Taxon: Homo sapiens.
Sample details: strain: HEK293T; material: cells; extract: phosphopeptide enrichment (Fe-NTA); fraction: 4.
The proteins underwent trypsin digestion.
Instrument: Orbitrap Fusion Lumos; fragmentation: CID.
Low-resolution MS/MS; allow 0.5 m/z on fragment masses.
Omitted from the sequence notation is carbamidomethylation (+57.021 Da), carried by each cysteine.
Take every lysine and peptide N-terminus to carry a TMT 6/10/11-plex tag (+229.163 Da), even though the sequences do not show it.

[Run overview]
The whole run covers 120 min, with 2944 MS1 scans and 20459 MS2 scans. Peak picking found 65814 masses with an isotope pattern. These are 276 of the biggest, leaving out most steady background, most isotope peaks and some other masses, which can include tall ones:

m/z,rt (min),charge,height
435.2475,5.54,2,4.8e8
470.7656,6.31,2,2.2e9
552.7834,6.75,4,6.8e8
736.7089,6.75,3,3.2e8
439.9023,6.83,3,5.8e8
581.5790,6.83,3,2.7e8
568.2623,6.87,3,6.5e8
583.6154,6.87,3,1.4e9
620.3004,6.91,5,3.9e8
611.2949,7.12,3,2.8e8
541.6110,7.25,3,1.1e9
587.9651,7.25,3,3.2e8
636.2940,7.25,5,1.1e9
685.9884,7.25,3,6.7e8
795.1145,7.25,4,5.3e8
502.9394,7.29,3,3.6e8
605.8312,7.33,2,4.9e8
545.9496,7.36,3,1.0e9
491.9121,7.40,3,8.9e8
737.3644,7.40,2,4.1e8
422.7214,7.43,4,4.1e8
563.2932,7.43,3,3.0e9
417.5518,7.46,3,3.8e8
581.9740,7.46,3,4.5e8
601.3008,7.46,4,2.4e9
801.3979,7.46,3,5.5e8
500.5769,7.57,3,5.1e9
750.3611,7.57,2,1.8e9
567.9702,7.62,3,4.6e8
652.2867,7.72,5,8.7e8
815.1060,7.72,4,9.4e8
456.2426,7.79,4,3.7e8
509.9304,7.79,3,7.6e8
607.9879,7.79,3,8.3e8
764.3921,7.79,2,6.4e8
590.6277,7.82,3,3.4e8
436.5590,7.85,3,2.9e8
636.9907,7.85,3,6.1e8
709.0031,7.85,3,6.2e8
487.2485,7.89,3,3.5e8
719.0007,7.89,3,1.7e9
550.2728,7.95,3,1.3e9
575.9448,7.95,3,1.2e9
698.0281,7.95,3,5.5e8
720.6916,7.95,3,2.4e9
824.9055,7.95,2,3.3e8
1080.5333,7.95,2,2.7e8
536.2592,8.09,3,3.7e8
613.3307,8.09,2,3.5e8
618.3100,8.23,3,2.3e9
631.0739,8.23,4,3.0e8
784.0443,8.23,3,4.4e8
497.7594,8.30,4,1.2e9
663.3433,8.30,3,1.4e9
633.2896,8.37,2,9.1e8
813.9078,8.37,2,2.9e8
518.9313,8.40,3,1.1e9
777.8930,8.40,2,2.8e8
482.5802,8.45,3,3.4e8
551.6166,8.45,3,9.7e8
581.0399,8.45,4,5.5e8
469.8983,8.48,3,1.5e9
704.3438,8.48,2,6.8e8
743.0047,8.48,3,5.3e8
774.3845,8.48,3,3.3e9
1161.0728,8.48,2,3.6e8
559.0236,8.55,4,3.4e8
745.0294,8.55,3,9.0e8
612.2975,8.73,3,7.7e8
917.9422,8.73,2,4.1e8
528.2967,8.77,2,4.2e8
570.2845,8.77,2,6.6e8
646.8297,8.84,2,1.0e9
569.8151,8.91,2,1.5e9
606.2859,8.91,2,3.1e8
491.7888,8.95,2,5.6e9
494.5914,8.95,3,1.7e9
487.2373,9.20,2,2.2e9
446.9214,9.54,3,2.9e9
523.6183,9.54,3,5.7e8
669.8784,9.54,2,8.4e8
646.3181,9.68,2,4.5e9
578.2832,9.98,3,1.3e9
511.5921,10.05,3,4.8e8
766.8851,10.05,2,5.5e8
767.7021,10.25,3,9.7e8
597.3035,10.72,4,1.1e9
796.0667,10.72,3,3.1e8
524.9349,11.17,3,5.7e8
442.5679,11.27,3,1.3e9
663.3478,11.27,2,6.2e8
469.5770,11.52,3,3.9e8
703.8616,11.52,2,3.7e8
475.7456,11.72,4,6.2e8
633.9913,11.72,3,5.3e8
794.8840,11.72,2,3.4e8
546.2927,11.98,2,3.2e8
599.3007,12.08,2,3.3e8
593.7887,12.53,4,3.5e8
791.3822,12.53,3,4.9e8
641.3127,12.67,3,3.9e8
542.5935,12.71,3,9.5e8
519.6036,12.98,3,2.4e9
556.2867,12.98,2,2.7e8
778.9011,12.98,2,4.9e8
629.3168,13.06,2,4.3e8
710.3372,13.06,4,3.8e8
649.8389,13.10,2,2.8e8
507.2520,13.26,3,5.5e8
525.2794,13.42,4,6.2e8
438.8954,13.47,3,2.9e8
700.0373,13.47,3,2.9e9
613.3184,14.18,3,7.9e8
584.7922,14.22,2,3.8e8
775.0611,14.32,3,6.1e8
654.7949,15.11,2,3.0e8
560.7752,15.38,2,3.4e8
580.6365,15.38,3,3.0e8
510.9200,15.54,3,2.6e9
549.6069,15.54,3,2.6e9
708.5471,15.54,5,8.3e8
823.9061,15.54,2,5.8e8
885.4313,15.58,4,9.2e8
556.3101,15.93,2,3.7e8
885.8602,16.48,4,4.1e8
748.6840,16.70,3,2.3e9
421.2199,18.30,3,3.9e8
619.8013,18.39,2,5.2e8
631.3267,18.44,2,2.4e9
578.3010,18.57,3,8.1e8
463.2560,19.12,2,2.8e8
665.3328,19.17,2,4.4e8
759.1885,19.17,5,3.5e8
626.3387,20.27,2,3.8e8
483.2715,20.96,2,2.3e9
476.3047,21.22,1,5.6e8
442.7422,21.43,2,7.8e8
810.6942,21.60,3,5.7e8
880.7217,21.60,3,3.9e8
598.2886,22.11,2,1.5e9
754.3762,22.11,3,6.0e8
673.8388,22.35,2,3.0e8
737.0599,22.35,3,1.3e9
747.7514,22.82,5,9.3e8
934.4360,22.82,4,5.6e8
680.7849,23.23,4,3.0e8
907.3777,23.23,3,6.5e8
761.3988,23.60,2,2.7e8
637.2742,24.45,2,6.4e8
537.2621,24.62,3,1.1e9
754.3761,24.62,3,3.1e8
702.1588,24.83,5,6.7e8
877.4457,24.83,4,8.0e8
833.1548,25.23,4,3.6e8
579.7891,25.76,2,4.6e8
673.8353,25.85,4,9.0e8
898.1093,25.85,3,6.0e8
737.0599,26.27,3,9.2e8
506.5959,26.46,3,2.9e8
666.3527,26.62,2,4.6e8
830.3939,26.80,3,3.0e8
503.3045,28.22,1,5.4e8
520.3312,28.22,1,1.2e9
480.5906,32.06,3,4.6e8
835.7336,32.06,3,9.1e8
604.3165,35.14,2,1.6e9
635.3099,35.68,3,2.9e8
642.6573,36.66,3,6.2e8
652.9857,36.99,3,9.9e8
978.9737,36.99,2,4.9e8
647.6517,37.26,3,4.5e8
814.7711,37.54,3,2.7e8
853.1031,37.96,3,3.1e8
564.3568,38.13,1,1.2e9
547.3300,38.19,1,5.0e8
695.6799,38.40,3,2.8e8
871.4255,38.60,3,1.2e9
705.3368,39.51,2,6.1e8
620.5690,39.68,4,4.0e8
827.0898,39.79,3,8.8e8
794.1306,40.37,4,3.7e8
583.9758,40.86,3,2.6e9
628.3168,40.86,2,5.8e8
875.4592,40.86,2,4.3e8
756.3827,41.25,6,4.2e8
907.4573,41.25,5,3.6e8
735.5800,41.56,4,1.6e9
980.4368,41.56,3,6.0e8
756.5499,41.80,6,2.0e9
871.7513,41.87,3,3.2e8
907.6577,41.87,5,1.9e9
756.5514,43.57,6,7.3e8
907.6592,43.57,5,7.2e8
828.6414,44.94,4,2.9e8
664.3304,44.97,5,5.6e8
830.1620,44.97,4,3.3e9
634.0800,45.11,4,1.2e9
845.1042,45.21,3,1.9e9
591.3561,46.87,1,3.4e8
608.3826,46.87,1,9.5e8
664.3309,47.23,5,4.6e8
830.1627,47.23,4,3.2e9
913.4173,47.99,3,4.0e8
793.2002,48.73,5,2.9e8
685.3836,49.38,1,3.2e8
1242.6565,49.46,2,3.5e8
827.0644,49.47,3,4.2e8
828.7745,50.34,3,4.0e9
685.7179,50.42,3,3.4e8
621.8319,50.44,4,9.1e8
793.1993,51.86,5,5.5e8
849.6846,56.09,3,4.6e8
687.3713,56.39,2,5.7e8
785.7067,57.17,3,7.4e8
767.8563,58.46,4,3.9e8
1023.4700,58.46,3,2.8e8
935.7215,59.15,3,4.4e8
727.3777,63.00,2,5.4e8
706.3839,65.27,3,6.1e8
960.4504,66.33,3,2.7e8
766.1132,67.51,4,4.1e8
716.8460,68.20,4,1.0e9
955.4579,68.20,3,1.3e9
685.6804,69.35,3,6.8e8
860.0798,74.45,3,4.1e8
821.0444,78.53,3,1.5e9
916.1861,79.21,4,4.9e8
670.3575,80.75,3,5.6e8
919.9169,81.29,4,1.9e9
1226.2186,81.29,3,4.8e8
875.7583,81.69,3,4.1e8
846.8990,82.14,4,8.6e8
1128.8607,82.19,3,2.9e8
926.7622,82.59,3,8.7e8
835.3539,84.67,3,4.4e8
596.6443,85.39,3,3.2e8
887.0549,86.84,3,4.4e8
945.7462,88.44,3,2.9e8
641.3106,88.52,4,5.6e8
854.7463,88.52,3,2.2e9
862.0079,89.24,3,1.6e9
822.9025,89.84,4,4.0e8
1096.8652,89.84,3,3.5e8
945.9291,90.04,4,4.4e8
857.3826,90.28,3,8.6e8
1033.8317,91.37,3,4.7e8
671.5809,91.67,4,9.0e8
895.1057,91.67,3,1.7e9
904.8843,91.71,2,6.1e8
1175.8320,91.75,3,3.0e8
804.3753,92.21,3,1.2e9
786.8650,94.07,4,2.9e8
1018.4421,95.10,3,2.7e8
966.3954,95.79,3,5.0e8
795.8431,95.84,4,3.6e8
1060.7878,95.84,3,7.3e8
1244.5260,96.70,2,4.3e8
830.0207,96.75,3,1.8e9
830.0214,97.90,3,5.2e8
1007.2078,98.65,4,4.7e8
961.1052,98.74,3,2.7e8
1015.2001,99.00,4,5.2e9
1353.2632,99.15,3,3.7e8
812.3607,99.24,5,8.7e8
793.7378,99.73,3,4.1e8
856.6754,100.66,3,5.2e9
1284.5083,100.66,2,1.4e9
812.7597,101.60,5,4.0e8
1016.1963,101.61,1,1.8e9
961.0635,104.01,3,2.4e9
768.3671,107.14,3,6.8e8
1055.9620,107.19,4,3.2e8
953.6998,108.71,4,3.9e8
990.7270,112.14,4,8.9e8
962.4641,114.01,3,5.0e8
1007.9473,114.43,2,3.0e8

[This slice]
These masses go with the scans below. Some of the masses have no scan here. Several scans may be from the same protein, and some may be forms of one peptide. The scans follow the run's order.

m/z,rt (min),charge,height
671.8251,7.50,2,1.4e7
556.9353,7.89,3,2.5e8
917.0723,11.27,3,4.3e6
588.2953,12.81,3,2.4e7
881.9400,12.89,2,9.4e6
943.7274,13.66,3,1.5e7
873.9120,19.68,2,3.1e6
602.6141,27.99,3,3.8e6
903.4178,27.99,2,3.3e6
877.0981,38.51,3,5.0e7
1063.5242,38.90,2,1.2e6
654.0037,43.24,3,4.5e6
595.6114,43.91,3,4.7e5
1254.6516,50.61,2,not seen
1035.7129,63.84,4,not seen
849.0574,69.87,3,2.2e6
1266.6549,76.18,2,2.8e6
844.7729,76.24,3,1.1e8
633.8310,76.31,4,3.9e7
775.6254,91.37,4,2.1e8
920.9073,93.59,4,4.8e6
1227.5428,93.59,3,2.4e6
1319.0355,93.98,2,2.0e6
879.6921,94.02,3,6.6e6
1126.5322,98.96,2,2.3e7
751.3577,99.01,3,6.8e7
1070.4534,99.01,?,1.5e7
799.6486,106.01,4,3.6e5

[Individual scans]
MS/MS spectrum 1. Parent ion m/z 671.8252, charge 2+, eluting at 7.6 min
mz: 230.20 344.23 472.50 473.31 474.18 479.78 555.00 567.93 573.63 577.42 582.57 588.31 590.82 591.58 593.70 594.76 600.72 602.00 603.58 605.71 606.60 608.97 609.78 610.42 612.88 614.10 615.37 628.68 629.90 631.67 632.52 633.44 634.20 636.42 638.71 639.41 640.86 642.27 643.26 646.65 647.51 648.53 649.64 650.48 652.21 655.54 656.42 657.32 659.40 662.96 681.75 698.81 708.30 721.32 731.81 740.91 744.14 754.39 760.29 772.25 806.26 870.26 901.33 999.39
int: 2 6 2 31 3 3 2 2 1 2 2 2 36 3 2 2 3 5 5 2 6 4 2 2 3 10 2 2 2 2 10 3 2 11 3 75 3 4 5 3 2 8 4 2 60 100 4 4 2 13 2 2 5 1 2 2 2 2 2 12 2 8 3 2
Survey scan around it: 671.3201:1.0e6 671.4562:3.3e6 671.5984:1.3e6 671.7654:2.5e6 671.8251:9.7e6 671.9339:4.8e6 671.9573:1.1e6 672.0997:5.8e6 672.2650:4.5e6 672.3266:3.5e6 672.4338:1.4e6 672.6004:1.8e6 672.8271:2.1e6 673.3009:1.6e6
Fragment matches: {"473.31": "y2", "999.39": "y6", "344.23": "b1", "870.26": "b5", "901.33": "y6-H3PO4", "772.25": "b5-H3PO4", "662.96": "precursor-H2O++", "474.18": "y2 isotope"}
Proposed sequence: NPM[+15.9949]S[+79.9663]DPK - 90%
Source protein: Nuclear pore complex protein Nup98-Nup96 (NUP98, P52948)

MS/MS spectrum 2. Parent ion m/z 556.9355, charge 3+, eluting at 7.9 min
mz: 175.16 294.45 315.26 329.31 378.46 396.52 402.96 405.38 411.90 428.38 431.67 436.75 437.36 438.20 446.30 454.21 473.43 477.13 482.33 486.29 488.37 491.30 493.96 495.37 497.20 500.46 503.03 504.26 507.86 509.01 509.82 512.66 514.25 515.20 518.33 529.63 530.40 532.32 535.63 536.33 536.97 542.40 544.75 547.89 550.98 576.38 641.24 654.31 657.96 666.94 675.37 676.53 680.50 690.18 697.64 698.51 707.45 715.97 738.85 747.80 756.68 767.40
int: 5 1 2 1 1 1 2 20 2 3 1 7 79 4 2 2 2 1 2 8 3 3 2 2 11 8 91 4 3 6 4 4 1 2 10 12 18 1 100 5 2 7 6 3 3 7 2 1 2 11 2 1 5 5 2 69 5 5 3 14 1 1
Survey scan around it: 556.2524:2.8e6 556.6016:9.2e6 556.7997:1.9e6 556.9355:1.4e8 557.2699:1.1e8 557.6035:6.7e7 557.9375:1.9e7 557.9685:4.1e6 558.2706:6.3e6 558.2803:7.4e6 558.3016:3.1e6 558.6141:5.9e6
Fragment matches: nothing assigned
Proposed sequence: not identified

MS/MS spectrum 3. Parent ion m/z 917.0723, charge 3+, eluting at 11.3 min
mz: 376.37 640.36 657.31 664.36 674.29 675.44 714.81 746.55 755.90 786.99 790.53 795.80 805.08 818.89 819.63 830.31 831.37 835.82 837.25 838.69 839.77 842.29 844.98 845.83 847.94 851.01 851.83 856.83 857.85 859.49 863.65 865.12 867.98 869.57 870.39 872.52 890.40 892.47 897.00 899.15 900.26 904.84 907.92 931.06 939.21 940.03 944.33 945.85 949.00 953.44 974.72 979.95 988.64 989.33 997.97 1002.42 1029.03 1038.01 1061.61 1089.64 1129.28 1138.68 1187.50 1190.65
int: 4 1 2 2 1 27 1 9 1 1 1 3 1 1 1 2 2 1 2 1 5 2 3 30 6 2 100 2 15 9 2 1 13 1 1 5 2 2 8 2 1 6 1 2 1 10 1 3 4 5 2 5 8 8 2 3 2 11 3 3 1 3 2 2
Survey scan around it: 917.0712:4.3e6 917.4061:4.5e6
Fragment matches: {"376.37": "y1", "675.44": "y4", "746.55": "y5", "859.49": "y6", "974.72": "y7", "1061.61": "y8", "844.98": "b12++", "945.85": "b14++", "1002.42": "b15++", "1038.01": "b16++", "795.80": "b12-H3PO4++", "839.77": "b13-H3PO4++", "897.00": "b14-H3PO4++", "953.44": "b15-H3PO4++", "989.33": "b16-H3PO4++", "1138.68": "b19-H3PO4++"}
Proposed sequence: QRGS[+79.9663]ETGS[+79.9663]ETHESDLAPSDK - 50% or QRGSET[+79.9663]GS[+79.9663]ETHESDLAPSDK - 25% or QRGS[+79.9663]ETGSET[+79.9663]HESDLAPSDK - 10% or QRGS[+79.9663]ET[+79.9663]GSETHESDLAPSDK - 5%
The site of the modification is ambiguous.
Source protein: Protein PRRC2A (PRRC2A, P48634)

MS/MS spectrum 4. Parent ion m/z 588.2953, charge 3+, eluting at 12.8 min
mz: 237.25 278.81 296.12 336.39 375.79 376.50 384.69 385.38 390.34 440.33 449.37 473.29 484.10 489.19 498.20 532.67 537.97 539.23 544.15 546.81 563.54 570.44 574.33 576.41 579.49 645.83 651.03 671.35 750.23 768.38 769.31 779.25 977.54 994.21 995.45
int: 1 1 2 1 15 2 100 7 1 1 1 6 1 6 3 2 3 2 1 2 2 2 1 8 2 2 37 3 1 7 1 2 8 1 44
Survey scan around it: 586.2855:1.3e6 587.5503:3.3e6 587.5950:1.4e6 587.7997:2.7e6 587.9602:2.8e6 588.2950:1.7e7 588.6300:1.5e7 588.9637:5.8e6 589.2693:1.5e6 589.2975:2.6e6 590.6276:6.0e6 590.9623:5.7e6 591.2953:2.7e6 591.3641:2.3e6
Fragment matches: {"473.29": "y2", "671.35": "y4", "779.25": "b5", "995.45": "b7", "375.79": "y5-H2O++", "489.19": "b7-H2O++", "384.69": "b6-H3PO4++ or y5++"}
Proposed sequence: GNS[+79.9663]PNSEPPTPK - 95%
Source protein: Protein PRRC2A (PRRC2A, P48634)

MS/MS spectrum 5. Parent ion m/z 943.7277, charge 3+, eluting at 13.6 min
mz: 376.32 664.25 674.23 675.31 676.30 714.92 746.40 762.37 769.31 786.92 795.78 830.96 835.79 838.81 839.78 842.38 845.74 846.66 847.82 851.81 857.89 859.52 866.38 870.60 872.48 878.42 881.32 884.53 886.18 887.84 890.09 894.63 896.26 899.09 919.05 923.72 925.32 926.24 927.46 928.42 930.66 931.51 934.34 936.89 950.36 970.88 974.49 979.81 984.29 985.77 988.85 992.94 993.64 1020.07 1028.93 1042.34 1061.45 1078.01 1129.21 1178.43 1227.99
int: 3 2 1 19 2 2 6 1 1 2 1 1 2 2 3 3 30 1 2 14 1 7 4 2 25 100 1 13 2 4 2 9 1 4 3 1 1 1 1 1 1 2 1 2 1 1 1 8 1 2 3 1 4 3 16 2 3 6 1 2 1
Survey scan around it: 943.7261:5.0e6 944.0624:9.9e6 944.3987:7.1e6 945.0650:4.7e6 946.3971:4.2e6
Fragment matches: {"376.32": "y1", "675.31": "y4", "746.40": "y5", "859.52": "y6", "1061.45": "y8", "714.92": "y11++", "884.53": "b12++", "985.77": "b14++", "1042.34": "b15++", "835.79": "b12-H3PO4++", "993.64": "b15-H3PO4++", "1028.93": "b16-H3PO4++", "1178.43": "b19-H3PO4++", "676.30": "y4 isotope"}
Proposed sequence: QRGS[+79.9663]ET[+79.9663]GS[+79.9663]ETHESDLAPSDK - 40% or QRGS[+79.9663]ETGS[+79.9663]ET[+79.9663]HESDLAPSDK - 30% or QRGS[+79.9663]ET[+79.9663]GSET[+79.9663]HESDLAPSDK - 10% or QRGSET[+79.9663]GS[+79.9663]ET[+79.9663]HESDLAPSDK - 10%
The site of the modification is ambiguous.
Source protein: Protein PRRC2A (PRRC2A, P48634)

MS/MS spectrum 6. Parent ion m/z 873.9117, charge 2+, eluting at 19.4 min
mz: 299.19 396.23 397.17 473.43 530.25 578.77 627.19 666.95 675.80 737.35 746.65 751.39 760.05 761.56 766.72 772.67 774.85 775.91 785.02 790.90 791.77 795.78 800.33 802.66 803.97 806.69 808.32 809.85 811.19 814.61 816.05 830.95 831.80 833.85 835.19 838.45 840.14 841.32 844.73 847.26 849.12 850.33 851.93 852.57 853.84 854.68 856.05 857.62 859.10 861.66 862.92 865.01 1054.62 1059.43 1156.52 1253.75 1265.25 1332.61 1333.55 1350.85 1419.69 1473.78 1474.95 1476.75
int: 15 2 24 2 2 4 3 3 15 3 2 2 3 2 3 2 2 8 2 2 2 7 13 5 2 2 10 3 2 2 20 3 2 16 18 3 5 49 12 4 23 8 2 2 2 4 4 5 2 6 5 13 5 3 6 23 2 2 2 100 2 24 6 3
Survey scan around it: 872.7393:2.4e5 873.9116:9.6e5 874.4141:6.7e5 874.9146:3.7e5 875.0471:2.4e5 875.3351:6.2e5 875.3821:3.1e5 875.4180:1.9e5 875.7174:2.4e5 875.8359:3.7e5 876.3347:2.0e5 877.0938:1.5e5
Fragment matches: {"1059.43": "y11", "530.25": "y11++", "1156.52": "y12", "578.77": "y12++", "1253.75": "y13", "1350.85": "y14", "675.80": "y14++", "397.17": "b1", "1332.61": "y14-H2O", "396.23": "b2-H3PO4", "865.01": "precursor-H2O++"}
Proposed sequence: S[+79.9663]PPPPGGGNLGMNSR - 99%
Source protein: Myocyte-specific enhancer factor 2A (MEF2A, Q02078)

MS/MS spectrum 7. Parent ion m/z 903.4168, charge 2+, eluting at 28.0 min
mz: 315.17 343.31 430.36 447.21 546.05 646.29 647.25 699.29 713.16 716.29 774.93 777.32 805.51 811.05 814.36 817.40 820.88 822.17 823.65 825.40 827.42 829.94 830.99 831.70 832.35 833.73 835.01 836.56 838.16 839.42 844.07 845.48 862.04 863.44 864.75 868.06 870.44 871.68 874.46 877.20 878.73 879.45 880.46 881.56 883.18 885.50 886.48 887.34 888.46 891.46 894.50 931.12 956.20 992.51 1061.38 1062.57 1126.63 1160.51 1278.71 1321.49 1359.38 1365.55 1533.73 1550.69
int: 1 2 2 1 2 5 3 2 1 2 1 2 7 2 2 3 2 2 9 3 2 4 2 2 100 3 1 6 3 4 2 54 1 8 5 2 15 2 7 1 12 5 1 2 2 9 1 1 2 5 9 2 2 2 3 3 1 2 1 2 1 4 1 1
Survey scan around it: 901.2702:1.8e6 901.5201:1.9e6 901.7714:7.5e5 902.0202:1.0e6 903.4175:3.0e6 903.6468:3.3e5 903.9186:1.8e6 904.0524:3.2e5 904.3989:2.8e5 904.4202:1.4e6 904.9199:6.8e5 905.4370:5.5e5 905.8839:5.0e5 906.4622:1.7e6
Fragment matches: {"430.36": "b2", "646.29": "b4", "777.32": "b5", "891.46": "b6", "716.29": "y7-H3PO4", "817.40": "y8-H3PO4", "1365.55": "y13-H3PO4", "874.46": "b6-NH3", "1061.38": "b8-H3PO4", "1533.73": "b13-H3PO4", "863.44": "a6", "894.50": "precursor-H2O++"}
Proposed sequence: LSSEMNTS[+79.9663]TVNSAR - 90%
Source protein: Lamin-B1 (LMNB1, P20700)

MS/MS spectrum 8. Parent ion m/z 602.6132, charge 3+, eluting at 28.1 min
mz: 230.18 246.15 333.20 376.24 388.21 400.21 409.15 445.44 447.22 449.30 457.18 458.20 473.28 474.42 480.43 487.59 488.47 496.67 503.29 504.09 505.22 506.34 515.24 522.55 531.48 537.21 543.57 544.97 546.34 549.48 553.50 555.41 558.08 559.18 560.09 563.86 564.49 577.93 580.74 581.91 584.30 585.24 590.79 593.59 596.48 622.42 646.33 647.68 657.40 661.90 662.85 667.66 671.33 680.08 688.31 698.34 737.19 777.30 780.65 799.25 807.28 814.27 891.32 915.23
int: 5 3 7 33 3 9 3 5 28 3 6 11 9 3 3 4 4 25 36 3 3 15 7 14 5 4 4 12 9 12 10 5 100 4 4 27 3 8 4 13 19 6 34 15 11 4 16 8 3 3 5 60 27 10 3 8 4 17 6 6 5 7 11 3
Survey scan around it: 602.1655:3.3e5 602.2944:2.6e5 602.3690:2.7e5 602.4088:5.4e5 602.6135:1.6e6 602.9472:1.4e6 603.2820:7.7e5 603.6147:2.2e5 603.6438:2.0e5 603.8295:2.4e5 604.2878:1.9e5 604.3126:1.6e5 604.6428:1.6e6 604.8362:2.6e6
The same neutral mass as scan 7, in a different charge state and at about the same time. The peaks in common include that scan's b4, b5 and b6.
Fragment matches: {"246.15": "y2", "333.20": "y3", "447.22": "y4", "546.34": "y5", "814.27": "y7", "915.23": "y8", "458.20": "y8++", "515.24": "y9++", "646.33": "b4", "777.30": "b5", "891.32": "b6", "496.67": "b7++", "409.15": "y8-H3PO4++", "506.34": "y9-H2O++", "581.91": "b9-H3PO4++", "671.33": "b10-H2O++", "688.31": "b11-H3PO4++"}
Proposed sequence: LSSEMNTS[+79.9663]TVNSAR - 80% or LSSEMNTST[+79.9663]VNSAR - 15%
The site of the modification is ambiguous.
Source protein: Lamin-B1 (LMNB1, P20700)

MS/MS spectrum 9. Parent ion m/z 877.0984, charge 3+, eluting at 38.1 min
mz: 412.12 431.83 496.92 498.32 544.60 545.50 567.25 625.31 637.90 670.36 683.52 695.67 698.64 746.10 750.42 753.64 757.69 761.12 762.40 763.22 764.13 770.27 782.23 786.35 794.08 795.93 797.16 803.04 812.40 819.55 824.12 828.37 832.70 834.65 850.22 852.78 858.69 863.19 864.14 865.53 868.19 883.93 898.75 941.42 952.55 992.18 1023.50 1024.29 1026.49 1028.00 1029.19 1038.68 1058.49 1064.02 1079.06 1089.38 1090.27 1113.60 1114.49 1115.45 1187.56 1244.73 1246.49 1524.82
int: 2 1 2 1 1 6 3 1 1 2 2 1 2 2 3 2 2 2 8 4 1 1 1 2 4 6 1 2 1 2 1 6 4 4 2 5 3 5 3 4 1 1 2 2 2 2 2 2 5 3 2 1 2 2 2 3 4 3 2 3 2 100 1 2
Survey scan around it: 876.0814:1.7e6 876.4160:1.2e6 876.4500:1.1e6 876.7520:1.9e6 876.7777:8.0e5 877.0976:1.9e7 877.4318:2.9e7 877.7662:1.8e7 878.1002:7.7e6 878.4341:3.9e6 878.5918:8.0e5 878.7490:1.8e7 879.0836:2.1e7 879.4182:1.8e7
Fragment matches: nothing assigned
Proposed sequence: unknown

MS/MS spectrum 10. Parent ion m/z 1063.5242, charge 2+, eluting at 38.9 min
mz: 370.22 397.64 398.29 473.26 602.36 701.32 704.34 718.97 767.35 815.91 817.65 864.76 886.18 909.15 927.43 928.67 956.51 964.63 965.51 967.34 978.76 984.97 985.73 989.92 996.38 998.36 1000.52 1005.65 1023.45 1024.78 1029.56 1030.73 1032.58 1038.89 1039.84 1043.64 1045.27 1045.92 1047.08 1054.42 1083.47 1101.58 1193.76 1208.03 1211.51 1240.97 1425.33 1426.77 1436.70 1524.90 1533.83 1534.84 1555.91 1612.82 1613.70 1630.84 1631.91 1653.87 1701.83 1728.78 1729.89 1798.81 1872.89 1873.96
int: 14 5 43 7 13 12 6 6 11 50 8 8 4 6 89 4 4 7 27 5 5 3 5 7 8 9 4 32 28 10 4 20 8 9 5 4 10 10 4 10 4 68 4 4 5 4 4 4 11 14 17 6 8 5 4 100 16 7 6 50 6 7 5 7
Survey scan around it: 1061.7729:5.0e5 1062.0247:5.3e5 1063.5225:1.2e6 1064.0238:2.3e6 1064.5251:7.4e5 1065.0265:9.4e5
Fragment matches: {"473.26": "y4", "602.36": "y5", "701.32": "y6", "927.43": "y8", "1728.78": "y15", "864.76": "y15++", "398.29": "b2", "817.65": "b6", "1032.58": "b8", "1524.90": "b12", "1653.87": "b13", "996.38": "y9-H3PO4", "1211.51": "y11-H3PO4", "1436.70": "y13-H3PO4", "718.97": "y13-H3PO4++", "1533.83": "y14-H3PO4", "767.35": "y14-H3PO4++", "1630.84": "y15-H3PO4", "815.91": "y15-H3PO4++", "1701.83": "y16-H3PO4", "1101.58": "b9-H3PO4", "1426.77": "b12-H3PO4", "1555.91": "b13-H3PO4", "370.22": "a2", "1054.42": "precursor-H2O++", "1729.89": "y15 isotope"}
Proposed sequence: PAPPPQSQS[+79.9663]PEVEQLGR - 98%
Source protein: Nuclear pore complex protein Nup98-Nup96 (NUP98, P52948)

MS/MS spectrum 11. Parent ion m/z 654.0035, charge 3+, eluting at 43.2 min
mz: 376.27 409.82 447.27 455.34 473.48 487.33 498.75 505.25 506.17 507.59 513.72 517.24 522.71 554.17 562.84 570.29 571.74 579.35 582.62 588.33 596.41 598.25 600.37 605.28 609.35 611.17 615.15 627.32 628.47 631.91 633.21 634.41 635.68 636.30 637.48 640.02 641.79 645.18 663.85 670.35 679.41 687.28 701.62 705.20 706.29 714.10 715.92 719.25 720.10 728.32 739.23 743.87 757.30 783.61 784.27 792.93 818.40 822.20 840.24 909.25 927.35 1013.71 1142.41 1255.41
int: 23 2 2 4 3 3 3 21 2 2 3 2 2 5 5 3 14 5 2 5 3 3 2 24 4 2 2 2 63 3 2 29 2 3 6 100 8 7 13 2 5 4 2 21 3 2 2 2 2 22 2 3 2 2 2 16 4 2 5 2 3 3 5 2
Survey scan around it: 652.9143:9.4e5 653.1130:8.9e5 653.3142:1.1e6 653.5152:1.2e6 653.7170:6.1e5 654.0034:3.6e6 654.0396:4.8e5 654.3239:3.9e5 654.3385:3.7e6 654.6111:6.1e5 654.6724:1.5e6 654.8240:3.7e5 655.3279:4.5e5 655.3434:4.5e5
Fragment matches: {"376.27": "y1", "505.25": "y2", "634.41": "y3", "705.20": "y4", "818.40": "y5", "409.82": "y5++", "840.24": "b5", "927.35": "b6", "1142.41": "b8", "571.74": "b8++", "1255.41": "b9", "628.47": "b9++", "663.85": "b10++", "728.32": "b11++", "487.33": "y2-H2O", "687.28": "y4-H2O", "522.71": "b8-H3PO4++", "579.35": "b9-H3PO4++", "679.41": "b11-H3PO4++", "743.87": "b12-H3PO4++", "598.25": "a3", "792.93": "b12++ or y12-H2O++", "506.17": "y2 isotope", "706.29": "y4 isotope"}
Proposed sequence: QT[+79.9663]SLTSSQLAEEK - 55% or QTS[+79.9663]LTSSQLAEEK - 45%
The site of the modification is ambiguous.
Source protein: Angiomotin-like protein 1 (AMOTL1, Q8IY63)

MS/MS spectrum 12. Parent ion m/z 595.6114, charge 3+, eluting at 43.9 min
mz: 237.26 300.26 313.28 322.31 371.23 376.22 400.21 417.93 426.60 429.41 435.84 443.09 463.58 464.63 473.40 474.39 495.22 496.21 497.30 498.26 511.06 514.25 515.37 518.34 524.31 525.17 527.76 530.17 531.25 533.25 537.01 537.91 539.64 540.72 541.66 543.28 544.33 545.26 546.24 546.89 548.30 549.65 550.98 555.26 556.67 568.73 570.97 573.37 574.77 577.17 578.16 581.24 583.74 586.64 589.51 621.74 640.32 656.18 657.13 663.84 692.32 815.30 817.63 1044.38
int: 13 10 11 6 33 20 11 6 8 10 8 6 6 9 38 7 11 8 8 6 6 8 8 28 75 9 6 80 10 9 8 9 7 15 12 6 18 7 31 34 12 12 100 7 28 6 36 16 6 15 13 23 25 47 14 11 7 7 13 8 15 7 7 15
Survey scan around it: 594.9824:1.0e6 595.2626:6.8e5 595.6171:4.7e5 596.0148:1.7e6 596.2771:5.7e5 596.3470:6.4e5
Fragment matches: {"376.22": "y1", "473.40": "y2", "237.26": "y2++", "640.32": "y3", "371.23": "y4++", "435.84": "y5++", "400.21": "b2", "514.25": "b3", "1044.38": "b7", "573.37": "b8++", "657.13": "b9++", "322.31": "y4-H3PO4++", "497.30": "b3-NH3", "524.31": "b8-H3PO4++", "656.18": "b10-H3PO4++", "474.39": "y2 isotope"}
Proposed sequence: GLNS[+79.9663]SFETS[+79.9663]PK - 50% or GLNSS[+79.9663]FETS[+79.9663]PK - 45%
The site of the modification is ambiguous.
Source protein: Serine/threonine-protein kinase VRK3 (VRK3, Q8IV63)

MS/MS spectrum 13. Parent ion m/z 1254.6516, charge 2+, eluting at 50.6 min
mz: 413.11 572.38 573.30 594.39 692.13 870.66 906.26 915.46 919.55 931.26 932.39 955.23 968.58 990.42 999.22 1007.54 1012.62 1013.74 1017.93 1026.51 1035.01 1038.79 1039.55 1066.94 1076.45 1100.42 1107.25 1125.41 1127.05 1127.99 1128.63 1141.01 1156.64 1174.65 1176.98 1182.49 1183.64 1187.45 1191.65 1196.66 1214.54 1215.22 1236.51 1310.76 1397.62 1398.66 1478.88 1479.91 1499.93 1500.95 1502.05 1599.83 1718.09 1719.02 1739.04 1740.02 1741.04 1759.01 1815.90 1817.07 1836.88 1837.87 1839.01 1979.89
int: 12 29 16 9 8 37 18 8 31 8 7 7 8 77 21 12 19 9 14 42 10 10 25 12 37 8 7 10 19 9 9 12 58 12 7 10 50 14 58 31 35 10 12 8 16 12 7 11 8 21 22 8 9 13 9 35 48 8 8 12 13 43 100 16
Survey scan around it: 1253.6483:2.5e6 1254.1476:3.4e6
Fragment matches: nothing assigned
Proposed sequence: no confident match

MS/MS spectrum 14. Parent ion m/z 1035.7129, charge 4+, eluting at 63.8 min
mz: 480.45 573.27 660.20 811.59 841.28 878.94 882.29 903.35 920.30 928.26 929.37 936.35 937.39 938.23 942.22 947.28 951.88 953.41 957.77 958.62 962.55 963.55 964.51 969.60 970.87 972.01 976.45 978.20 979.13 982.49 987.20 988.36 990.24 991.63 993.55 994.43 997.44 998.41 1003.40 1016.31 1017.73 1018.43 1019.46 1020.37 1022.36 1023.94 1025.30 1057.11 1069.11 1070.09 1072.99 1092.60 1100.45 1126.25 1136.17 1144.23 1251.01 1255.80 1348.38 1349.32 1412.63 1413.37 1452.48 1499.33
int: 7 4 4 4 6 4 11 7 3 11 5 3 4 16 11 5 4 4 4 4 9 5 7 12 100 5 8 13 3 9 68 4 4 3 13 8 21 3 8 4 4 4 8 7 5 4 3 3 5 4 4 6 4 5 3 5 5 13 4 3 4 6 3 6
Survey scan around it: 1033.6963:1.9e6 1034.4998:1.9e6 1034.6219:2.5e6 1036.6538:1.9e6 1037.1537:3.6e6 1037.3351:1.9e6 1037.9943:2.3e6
Fragment matches: {"841.28": "y7", "928.26": "y8", "969.60": "b14++", "1069.11": "b16++", "1412.63": "b21++", "993.55": "y17-H2O++", "929.37": "y8 isotope"}
Proposed sequence: AAAKS[+79.9663]PDLSNQNSDQANEEWETASESSDFTSER - 35% or AAAKSPDLSNQNS[+79.9663]DQANEEWETASESSDFTSER - 15% or AAAKSPDLS[+79.9663]NQNSDQANEEWETASESSDFTSER - 15% or AAAKSPDLSNQNSDQANEEWET[+79.9663]ASESSDFTSER - 5%
The site of the modification is ambiguous.
Source protein: Protein PRRC2A (PRRC2A, P48634), if the peptide is right

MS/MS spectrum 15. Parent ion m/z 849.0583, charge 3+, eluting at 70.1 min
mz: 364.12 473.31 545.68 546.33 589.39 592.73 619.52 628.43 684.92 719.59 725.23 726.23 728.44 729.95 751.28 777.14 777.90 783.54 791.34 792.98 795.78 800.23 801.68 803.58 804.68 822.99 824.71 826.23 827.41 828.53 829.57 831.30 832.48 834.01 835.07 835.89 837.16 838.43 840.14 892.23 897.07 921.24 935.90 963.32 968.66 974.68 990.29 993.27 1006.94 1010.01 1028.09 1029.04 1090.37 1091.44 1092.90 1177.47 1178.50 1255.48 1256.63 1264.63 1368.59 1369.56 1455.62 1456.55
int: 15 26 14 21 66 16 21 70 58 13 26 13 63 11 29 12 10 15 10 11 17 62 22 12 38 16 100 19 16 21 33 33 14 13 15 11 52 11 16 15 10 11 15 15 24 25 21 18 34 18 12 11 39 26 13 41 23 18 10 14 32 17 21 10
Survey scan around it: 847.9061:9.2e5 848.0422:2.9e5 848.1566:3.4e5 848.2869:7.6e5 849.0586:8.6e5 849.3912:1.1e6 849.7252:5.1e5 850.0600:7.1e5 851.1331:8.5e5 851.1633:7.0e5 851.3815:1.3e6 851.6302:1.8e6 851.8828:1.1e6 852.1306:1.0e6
Fragment matches: {"628.43": "y6", "725.23": "y7", "892.23": "y8", "993.27": "y9", "1090.37": "y10", "545.68": "y10++", "1177.47": "y11", "589.39": "y11++", "803.58": "y15++", "1255.48": "b10", "1368.59": "b11", "684.92": "b11++", "1455.62": "b12", "728.44": "b12++", "1092.90": "b19++", "777.14": "b13++ or b6", "726.23": "y7 isotope", "1091.44": "y10 isotope", "1178.50": "y11 isotope", "1256.63": "b10 isotope", "1369.56": "b11 isotope", "1456.55": "b12 isotope"}
Proposed sequence: GSDNSSYDEALSPTS[+79.9663]PGPLSVR - 85%
Source protein: Polyhomeotic-like protein 1 (PHC1, P78364)

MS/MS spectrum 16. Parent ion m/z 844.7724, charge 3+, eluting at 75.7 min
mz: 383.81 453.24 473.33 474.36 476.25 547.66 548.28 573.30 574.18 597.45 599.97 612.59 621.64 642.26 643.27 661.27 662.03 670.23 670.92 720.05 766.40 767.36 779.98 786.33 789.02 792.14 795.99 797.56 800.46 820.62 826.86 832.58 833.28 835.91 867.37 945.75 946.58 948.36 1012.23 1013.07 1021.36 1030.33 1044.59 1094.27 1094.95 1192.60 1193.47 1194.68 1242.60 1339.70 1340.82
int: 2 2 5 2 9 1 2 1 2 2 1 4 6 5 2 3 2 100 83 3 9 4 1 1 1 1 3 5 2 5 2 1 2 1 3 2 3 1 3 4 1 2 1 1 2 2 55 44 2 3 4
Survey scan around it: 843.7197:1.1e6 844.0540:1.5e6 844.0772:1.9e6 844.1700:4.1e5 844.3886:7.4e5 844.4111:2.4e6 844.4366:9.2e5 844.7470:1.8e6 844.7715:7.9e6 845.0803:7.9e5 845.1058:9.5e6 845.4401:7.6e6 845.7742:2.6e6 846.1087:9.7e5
Fragment matches: {"473.33": "y2", "766.40": "y5", "383.81": "y5++", "1242.60": "y9", "1339.70": "y10", "670.23": "y10++", "720.05": "y11++", "642.26": "b4", "1193.47": "b9", "597.45": "b9++", "476.25": "y7-H3PO4++", "661.27": "y10-H2O++", "1340.82": "y11-H3PO4", "474.36": "y2 isotope", "643.27": "b4 isotope", "767.36": "y5 isotope"}
Proposed sequence: EGPEPPEEVPPPTT[+79.9663]PPVPK - 85% or EGPEPPEEVPPPT[+79.9663]TPPVPK - 15%
The site of the modification is ambiguous.
Source protein: Protein PRRC2A (PRRC2A, P48634)

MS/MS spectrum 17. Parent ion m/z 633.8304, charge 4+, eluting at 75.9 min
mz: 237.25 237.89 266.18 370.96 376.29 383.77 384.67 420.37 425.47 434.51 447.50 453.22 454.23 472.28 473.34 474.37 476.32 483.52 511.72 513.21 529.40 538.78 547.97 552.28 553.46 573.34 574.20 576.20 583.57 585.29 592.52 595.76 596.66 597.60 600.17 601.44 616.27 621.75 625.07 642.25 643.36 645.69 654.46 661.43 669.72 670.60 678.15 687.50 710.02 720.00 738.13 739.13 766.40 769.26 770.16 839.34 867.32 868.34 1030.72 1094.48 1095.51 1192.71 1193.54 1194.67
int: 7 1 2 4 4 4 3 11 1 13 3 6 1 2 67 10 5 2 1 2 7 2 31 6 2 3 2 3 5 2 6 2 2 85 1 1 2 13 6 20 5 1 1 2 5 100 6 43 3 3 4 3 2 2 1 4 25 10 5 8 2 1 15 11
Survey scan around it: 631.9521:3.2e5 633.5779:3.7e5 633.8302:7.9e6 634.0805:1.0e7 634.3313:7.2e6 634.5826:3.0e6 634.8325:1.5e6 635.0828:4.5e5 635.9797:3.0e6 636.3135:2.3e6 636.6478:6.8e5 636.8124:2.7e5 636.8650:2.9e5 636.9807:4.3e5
The same neutral mass as scan 16, in a different charge state and at about the same time. Shared peaks include that scan's b4, b9, b9++, y2, y5, y5++, y10++ and y11++.
Fragment matches: {"376.29": "y1", "473.34": "y2", "237.25": "y2++", "766.40": "y5", "383.77": "y5++", "621.75": "y9++", "670.60": "y10++", "720.00": "y11++", "513.21": "b3", "642.25": "b4", "1094.48": "b8", "547.97": "b8++", "1193.54": "b9", "597.60": "b9++", "661.43": "y10-H2O++", "474.37": "y2 isotope", "643.36": "b4 isotope", "1095.51": "b8 isotope", "1194.67": "b9 isotope"}
Proposed sequence: EGPEPPEEVPPPTT[+79.9663]PPVPK - 90% or EGPEPPEEVPPPT[+79.9663]TPPVPK - 10%
The site of the modification is ambiguous.
Source protein: Protein PRRC2A (PRRC2A, P48634)

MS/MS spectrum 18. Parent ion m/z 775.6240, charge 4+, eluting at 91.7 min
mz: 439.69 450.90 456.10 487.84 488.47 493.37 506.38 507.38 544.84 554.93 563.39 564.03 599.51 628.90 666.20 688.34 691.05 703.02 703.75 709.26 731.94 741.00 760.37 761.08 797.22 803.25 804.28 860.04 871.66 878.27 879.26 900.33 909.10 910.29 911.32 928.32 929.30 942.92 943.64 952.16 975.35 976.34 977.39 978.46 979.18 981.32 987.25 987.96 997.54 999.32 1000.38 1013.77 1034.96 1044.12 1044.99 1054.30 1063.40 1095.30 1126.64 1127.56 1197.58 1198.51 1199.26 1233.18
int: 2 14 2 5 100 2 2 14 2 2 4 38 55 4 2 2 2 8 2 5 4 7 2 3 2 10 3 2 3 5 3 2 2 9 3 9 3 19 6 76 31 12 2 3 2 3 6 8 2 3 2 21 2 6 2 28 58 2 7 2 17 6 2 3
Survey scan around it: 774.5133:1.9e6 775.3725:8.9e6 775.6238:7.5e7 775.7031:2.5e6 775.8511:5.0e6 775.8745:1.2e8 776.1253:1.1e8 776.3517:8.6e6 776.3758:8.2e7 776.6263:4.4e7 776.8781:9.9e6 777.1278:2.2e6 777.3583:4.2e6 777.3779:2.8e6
Fragment matches: {"666.20": "y6", "878.27": "y8", "975.35": "y9", "488.47": "y9++", "741.00": "y14++", "860.04": "y16++", "952.16": "y18++", "1044.12": "y20++", "803.25": "b6", "900.33": "b7", "450.90": "b7++", "507.38": "b8++", "1126.64": "b9", "564.03": "b9++", "1197.58": "b10", "599.51": "b10++", "1063.40": "b19++", "942.92": "y18-H2O++", "1054.30": "b19-H2O++", "1233.18": "b23-H3PO4++", "1013.77": "b19-H3PO4++ or b8", "804.28": "b6 isotope", "879.26": "y8 isotope", "976.34": "y9 isotope", "1127.56": "b9 isotope", "1198.51": "b10 isotope"}
Proposed sequence: AGSNEDPILAPSGT[+79.9663]PPPTIPPDETFGGR - 80% or AGSNEDPILAPS[+79.9663]GTPPPTIPPDETFGGR - 5%
The site of the modification is ambiguous.
Source protein: Proline-, glutamic acid- and leucine-rich protein 1 (PELP1, Q8IZL8)

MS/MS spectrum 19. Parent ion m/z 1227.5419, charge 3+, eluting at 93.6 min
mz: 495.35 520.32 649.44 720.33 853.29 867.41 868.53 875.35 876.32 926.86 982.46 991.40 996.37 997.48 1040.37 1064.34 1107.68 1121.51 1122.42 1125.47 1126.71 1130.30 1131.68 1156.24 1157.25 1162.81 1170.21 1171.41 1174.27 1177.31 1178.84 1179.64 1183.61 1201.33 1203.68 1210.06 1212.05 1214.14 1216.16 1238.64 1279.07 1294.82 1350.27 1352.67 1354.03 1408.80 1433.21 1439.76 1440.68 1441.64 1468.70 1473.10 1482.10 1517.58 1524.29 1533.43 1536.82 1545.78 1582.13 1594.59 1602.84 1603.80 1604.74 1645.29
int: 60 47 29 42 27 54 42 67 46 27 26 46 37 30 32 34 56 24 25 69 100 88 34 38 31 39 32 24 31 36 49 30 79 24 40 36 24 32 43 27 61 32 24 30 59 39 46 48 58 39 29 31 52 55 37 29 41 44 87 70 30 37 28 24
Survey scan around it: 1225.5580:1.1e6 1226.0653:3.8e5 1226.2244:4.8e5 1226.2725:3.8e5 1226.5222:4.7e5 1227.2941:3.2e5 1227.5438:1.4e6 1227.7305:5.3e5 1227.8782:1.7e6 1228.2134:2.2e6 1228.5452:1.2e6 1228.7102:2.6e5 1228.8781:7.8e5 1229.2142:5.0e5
Fragment matches: {"520.32": "y3", "649.44": "y4", "720.33": "y5", "867.41": "y6", "996.37": "y7", "1125.47": "y8", "1238.64": "y9", "1352.67": "y10", "1439.76": "y11", "1602.84": "y12", "495.35": "b2", "875.35": "b6", "853.29": "b13++", "1040.37": "b16++", "1121.51": "b17++", "926.86": "b15-H3PO4++", "876.32": "b6 isotope", "1603.80": "y12 isotope"}
Proposed sequence: QHPPADSS[+79.9663]VTMEDMNEYSNIEEFAEGSK - 40% or QHPPADSSVT[+79.9663]MEDMNEYSNIEEFAEGSK - 35% or QHPPADS[+79.9663]SVTMEDMNEYSNIEEFAEGSK - 25%
The site of the modification is ambiguous.
Source protein: Heterogeneous nuclear ribonucleoprotein D-like (HNRNPDL, O14979)

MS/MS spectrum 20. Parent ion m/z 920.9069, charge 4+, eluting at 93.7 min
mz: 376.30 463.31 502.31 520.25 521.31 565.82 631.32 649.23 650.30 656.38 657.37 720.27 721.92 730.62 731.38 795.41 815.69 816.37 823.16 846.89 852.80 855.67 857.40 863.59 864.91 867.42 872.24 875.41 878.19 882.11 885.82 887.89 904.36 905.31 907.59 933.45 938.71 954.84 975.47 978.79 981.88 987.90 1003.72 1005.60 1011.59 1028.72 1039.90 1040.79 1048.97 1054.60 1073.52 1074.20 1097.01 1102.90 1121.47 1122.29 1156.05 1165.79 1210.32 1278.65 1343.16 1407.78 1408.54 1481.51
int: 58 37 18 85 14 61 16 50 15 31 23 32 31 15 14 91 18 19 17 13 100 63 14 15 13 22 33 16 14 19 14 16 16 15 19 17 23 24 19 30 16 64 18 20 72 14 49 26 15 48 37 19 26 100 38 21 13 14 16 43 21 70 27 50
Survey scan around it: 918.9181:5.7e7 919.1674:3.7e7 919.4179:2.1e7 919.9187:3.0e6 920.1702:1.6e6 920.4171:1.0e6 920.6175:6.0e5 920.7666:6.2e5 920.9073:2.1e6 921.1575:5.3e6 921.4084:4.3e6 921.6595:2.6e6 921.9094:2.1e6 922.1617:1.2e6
Fragment matches: {"376.30": "y1", "463.31": "y2", "520.25": "y3", "649.23": "y4", "720.27": "y5", "867.42": "y6", "875.41": "b6", "795.41": "b12++", "852.80": "b13++", "975.47": "b15++", "1039.90": "b16++", "1121.47": "b17++", "1278.65": "b20++", "1343.16": "b21++", "1407.78": "b22++", "1481.51": "b23++", "502.31": "y3-H2O", "631.32": "y4-H2O", "857.40": "b6-H2O", "1156.05": "b18-H2O++", "521.31": "y3 isotope", "650.30": "y4 isotope"}
Proposed sequence: QHPPADSS[+79.9663]VTMEDMNEYSNIEEFAEGSK - 50% or QHPPADS[+79.9663]SVTMEDMNEYSNIEEFAEGSK - 45%
The site of the modification is ambiguous.
Source protein: Heterogeneous nuclear ribonucleoprotein D-like (HNRNPDL, O14979)

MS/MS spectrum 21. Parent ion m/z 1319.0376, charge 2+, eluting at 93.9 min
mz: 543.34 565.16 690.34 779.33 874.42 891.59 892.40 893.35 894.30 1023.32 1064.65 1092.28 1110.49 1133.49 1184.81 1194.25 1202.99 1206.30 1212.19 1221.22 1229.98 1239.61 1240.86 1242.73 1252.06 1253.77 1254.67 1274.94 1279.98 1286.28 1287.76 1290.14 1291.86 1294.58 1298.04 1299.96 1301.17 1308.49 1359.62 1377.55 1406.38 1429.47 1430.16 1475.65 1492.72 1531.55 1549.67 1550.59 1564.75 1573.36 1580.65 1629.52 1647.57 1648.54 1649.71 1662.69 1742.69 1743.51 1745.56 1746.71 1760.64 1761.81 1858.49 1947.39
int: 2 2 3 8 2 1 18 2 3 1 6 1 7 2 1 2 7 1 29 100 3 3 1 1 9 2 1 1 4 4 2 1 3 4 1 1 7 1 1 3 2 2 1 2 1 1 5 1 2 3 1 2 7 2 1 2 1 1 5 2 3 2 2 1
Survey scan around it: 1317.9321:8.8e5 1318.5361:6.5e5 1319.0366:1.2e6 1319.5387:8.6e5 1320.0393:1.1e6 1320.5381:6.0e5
Fragment matches: {"565.16": "y5", "779.33": "y7", "894.30": "y8", "1110.49": "y10", "1239.61": "y11", "1573.36": "y13", "1745.56": "y15", "690.34": "b4", "892.40": "b6", "1064.65": "b8", "1308.49": "y12-H3PO4", "1475.65": "y13-H3PO4", "1647.57": "y15-H3PO4", "1133.49": "b9-H3PO4", "1429.47": "b11-H3PO4", "1760.64": "b14-H3PO4", "893.35": "b6 isotope", "1648.54": "y15-H3PO4 isotope", "1746.71": "y15 isotope", "1761.81": "b14-H3PO4 isotope"}
Proposed sequence: LSLFSDGDS[+79.9663]S[+79.9663]ESEDTLSSSER - 95%
Source protein: Serine/threonine-protein kinase VRK3 (VRK3, Q8IV63)

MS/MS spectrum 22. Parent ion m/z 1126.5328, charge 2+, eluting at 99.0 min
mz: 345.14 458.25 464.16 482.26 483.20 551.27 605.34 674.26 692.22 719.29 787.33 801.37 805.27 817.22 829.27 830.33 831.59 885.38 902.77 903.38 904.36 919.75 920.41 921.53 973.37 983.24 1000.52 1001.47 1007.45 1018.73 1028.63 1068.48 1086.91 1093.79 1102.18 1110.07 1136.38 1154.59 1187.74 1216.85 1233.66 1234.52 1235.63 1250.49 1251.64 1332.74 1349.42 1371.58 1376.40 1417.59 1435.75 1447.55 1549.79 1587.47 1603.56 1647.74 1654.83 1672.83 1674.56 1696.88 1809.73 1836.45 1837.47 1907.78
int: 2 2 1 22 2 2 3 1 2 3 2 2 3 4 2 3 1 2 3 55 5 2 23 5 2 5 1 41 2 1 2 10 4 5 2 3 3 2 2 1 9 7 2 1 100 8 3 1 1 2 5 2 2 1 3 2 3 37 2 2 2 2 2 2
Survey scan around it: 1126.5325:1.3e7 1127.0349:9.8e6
Fragment matches: {"482.26": "y4", "817.22": "y7", "1001.47": "y9", "1332.74": "y12", "1647.74": "y15", "458.25": "b2", "605.34": "b3", "692.22": "b4", "805.27": "b5", "920.41": "b6", "1136.38": "b8", "1251.64": "b9", "1435.75": "b11", "1603.56": "b13", "551.27": "y5-H3PO4", "719.29": "y7-H3PO4", "903.38": "y9-H3PO4", "1349.42": "y13-H3PO4", "1549.79": "y15-H3PO4", "1696.88": "y16-H3PO4", "1809.73": "y17-H3PO4", "1233.66": "b9-H2O", "1672.83": "b14-H3PO4", "483.20": "y4 isotope", "921.53": "b6 isotope"}
Proposed sequence: DLFSLDSEDPSPAS[+79.9663]PPLR - 99%
Source protein: PAXIP1-associated glutamate-rich protein 1 (PAGR1, Q9BTK6)

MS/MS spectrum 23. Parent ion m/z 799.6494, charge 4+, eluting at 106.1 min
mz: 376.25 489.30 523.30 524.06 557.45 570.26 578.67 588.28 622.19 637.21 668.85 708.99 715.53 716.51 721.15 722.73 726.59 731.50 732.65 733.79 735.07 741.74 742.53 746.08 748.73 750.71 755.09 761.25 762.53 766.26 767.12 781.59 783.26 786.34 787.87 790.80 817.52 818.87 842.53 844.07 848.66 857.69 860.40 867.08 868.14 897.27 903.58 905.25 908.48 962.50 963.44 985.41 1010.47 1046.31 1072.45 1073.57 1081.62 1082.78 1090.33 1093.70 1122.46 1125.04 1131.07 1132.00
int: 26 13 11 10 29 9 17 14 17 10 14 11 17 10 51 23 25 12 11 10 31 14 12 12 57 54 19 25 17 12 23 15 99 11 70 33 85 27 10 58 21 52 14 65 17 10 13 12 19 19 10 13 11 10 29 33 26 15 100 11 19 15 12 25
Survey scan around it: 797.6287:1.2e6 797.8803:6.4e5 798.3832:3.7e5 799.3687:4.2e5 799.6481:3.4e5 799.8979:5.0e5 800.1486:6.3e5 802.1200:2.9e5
Fragment matches: {"735.07": "y6", "721.15": "y13++", "857.69": "y16++", "1093.70": "y20++", "557.45": "b3", "1010.47": "b7", "1131.07": "b19++", "908.48": "y9-H3PO4"}
Proposed sequence: IDVPQDLEDDLTATPLSHATVPQS[+79.9663]PAR - 90%
Source protein: SNF-related serine/threonine-protein kinase (SNRK, Q9NRH2)

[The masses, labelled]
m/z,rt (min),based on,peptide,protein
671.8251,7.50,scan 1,NPM[+15.9949]S[+79.9663]DPK,NUP98
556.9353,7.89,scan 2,unknown,-
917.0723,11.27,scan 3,QRGS[+79.9663]ETGS[+79.9663]ETHESDLAPSDK (site uncertain),PRRC2A
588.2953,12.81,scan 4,GNS[+79.9663]PNSEPPTPK,PRRC2A
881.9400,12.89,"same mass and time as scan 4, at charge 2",GNS[+79.9663]PNSEPPTPK,PRRC2A
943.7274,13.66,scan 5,QRGS[+79.9663]ET[+79.9663]GS[+79.9663]ETHESDLAPSDK (site uncertain),PRRC2A
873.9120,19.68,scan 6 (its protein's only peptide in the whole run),S[+79.9663]PPPPGGGNLGMNSR,MEF2A (rests on one peptide)
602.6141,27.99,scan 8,LSSEMNTS[+79.9663]TVNSAR (site uncertain),LMNB1
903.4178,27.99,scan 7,LSSEMNTS[+79.9663]TVNSAR,LMNB1
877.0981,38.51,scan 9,unknown,-
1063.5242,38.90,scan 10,PAPPPQSQS[+79.9663]PEVEQLGR,NUP98
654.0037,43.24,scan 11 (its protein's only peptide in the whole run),QT[+79.9663]SLTSSQLAEEK (site uncertain),AMOTL1 (rests on one peptide)
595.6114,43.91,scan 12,GLNS[+79.9663]SFETS[+79.9663]PK (site uncertain),VRK3
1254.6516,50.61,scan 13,unknown,-
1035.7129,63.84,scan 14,AAAKS[+79.9663]PDLSNQNSDQANEEWETASESSDFTSER (only a guess),"PRRC2A, if the peptide is right"
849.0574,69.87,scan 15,GSDNSSYDEALSPTS[+79.9663]PGPLSVR,PHC1
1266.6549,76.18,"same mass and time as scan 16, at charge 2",EGPEPPEEVPPPTT[+79.9663]PPVPK (site uncertain),PRRC2A
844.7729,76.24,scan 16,EGPEPPEEVPPPTT[+79.9663]PPVPK (site uncertain),PRRC2A
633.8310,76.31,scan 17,EGPEPPEEVPPPTT[+79.9663]PPVPK (site uncertain),PRRC2A
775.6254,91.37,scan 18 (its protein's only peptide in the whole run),AGSNEDPILAPSGT[+79.9663]PPPTIPPDETFGGR (site uncertain),PELP1 (rests on one peptide)
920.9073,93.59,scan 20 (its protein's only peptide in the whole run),QHPPADSS[+79.9663]VTMEDMNEYSNIEEFAEGSK (site uncertain),HNRNPDL (rests on one peptide)
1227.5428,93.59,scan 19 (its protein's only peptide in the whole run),QHPPADSS[+79.9663]VTMEDMNEYSNIEEFAEGSK (site uncertain),HNRNPDL (rests on one peptide)
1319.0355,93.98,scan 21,LSLFSDGDS[+79.9663]S[+79.9663]ESEDTLSSSER,VRK3
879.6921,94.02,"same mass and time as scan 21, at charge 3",LSLFSDGDS[+79.9663]S[+79.9663]ESEDTLSSSER,VRK3
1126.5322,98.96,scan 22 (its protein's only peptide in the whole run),DLFSLDSEDPSPAS[+79.9663]PPLR,PAGR1 (rests on one peptide)
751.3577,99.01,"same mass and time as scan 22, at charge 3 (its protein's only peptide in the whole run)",DLFSLDSEDPSPAS[+79.9663]PPLR,PAGR1 (rests on one peptide)
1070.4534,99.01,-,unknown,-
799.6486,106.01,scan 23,IDVPQDLEDDLTATPLSHATVPQS[+79.9663]PAR,SNRK

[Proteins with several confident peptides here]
- Scans 1 and 10: 2 peptides of Nuclear pore complex protein Nup98-Nup96 (NUP98, P52948). These scans cover residues 521-527 and 926-942 of its 1817 residues.
- Scans 3, 4, 5, 16 and 17: 3 peptides of Protein PRRC2A (PRRC2A, P48634). These scans cover residues 378-389, 597-615 and 1103-1122 of its 2157 residues. Scan 14 may belong here too.
- Scans 12 and 21: 2 peptides of Serine/threonine-protein kinase VRK3 (VRK3, Q8IV63). These scans cover residues 51-61 and 74-94 of its 474 residues.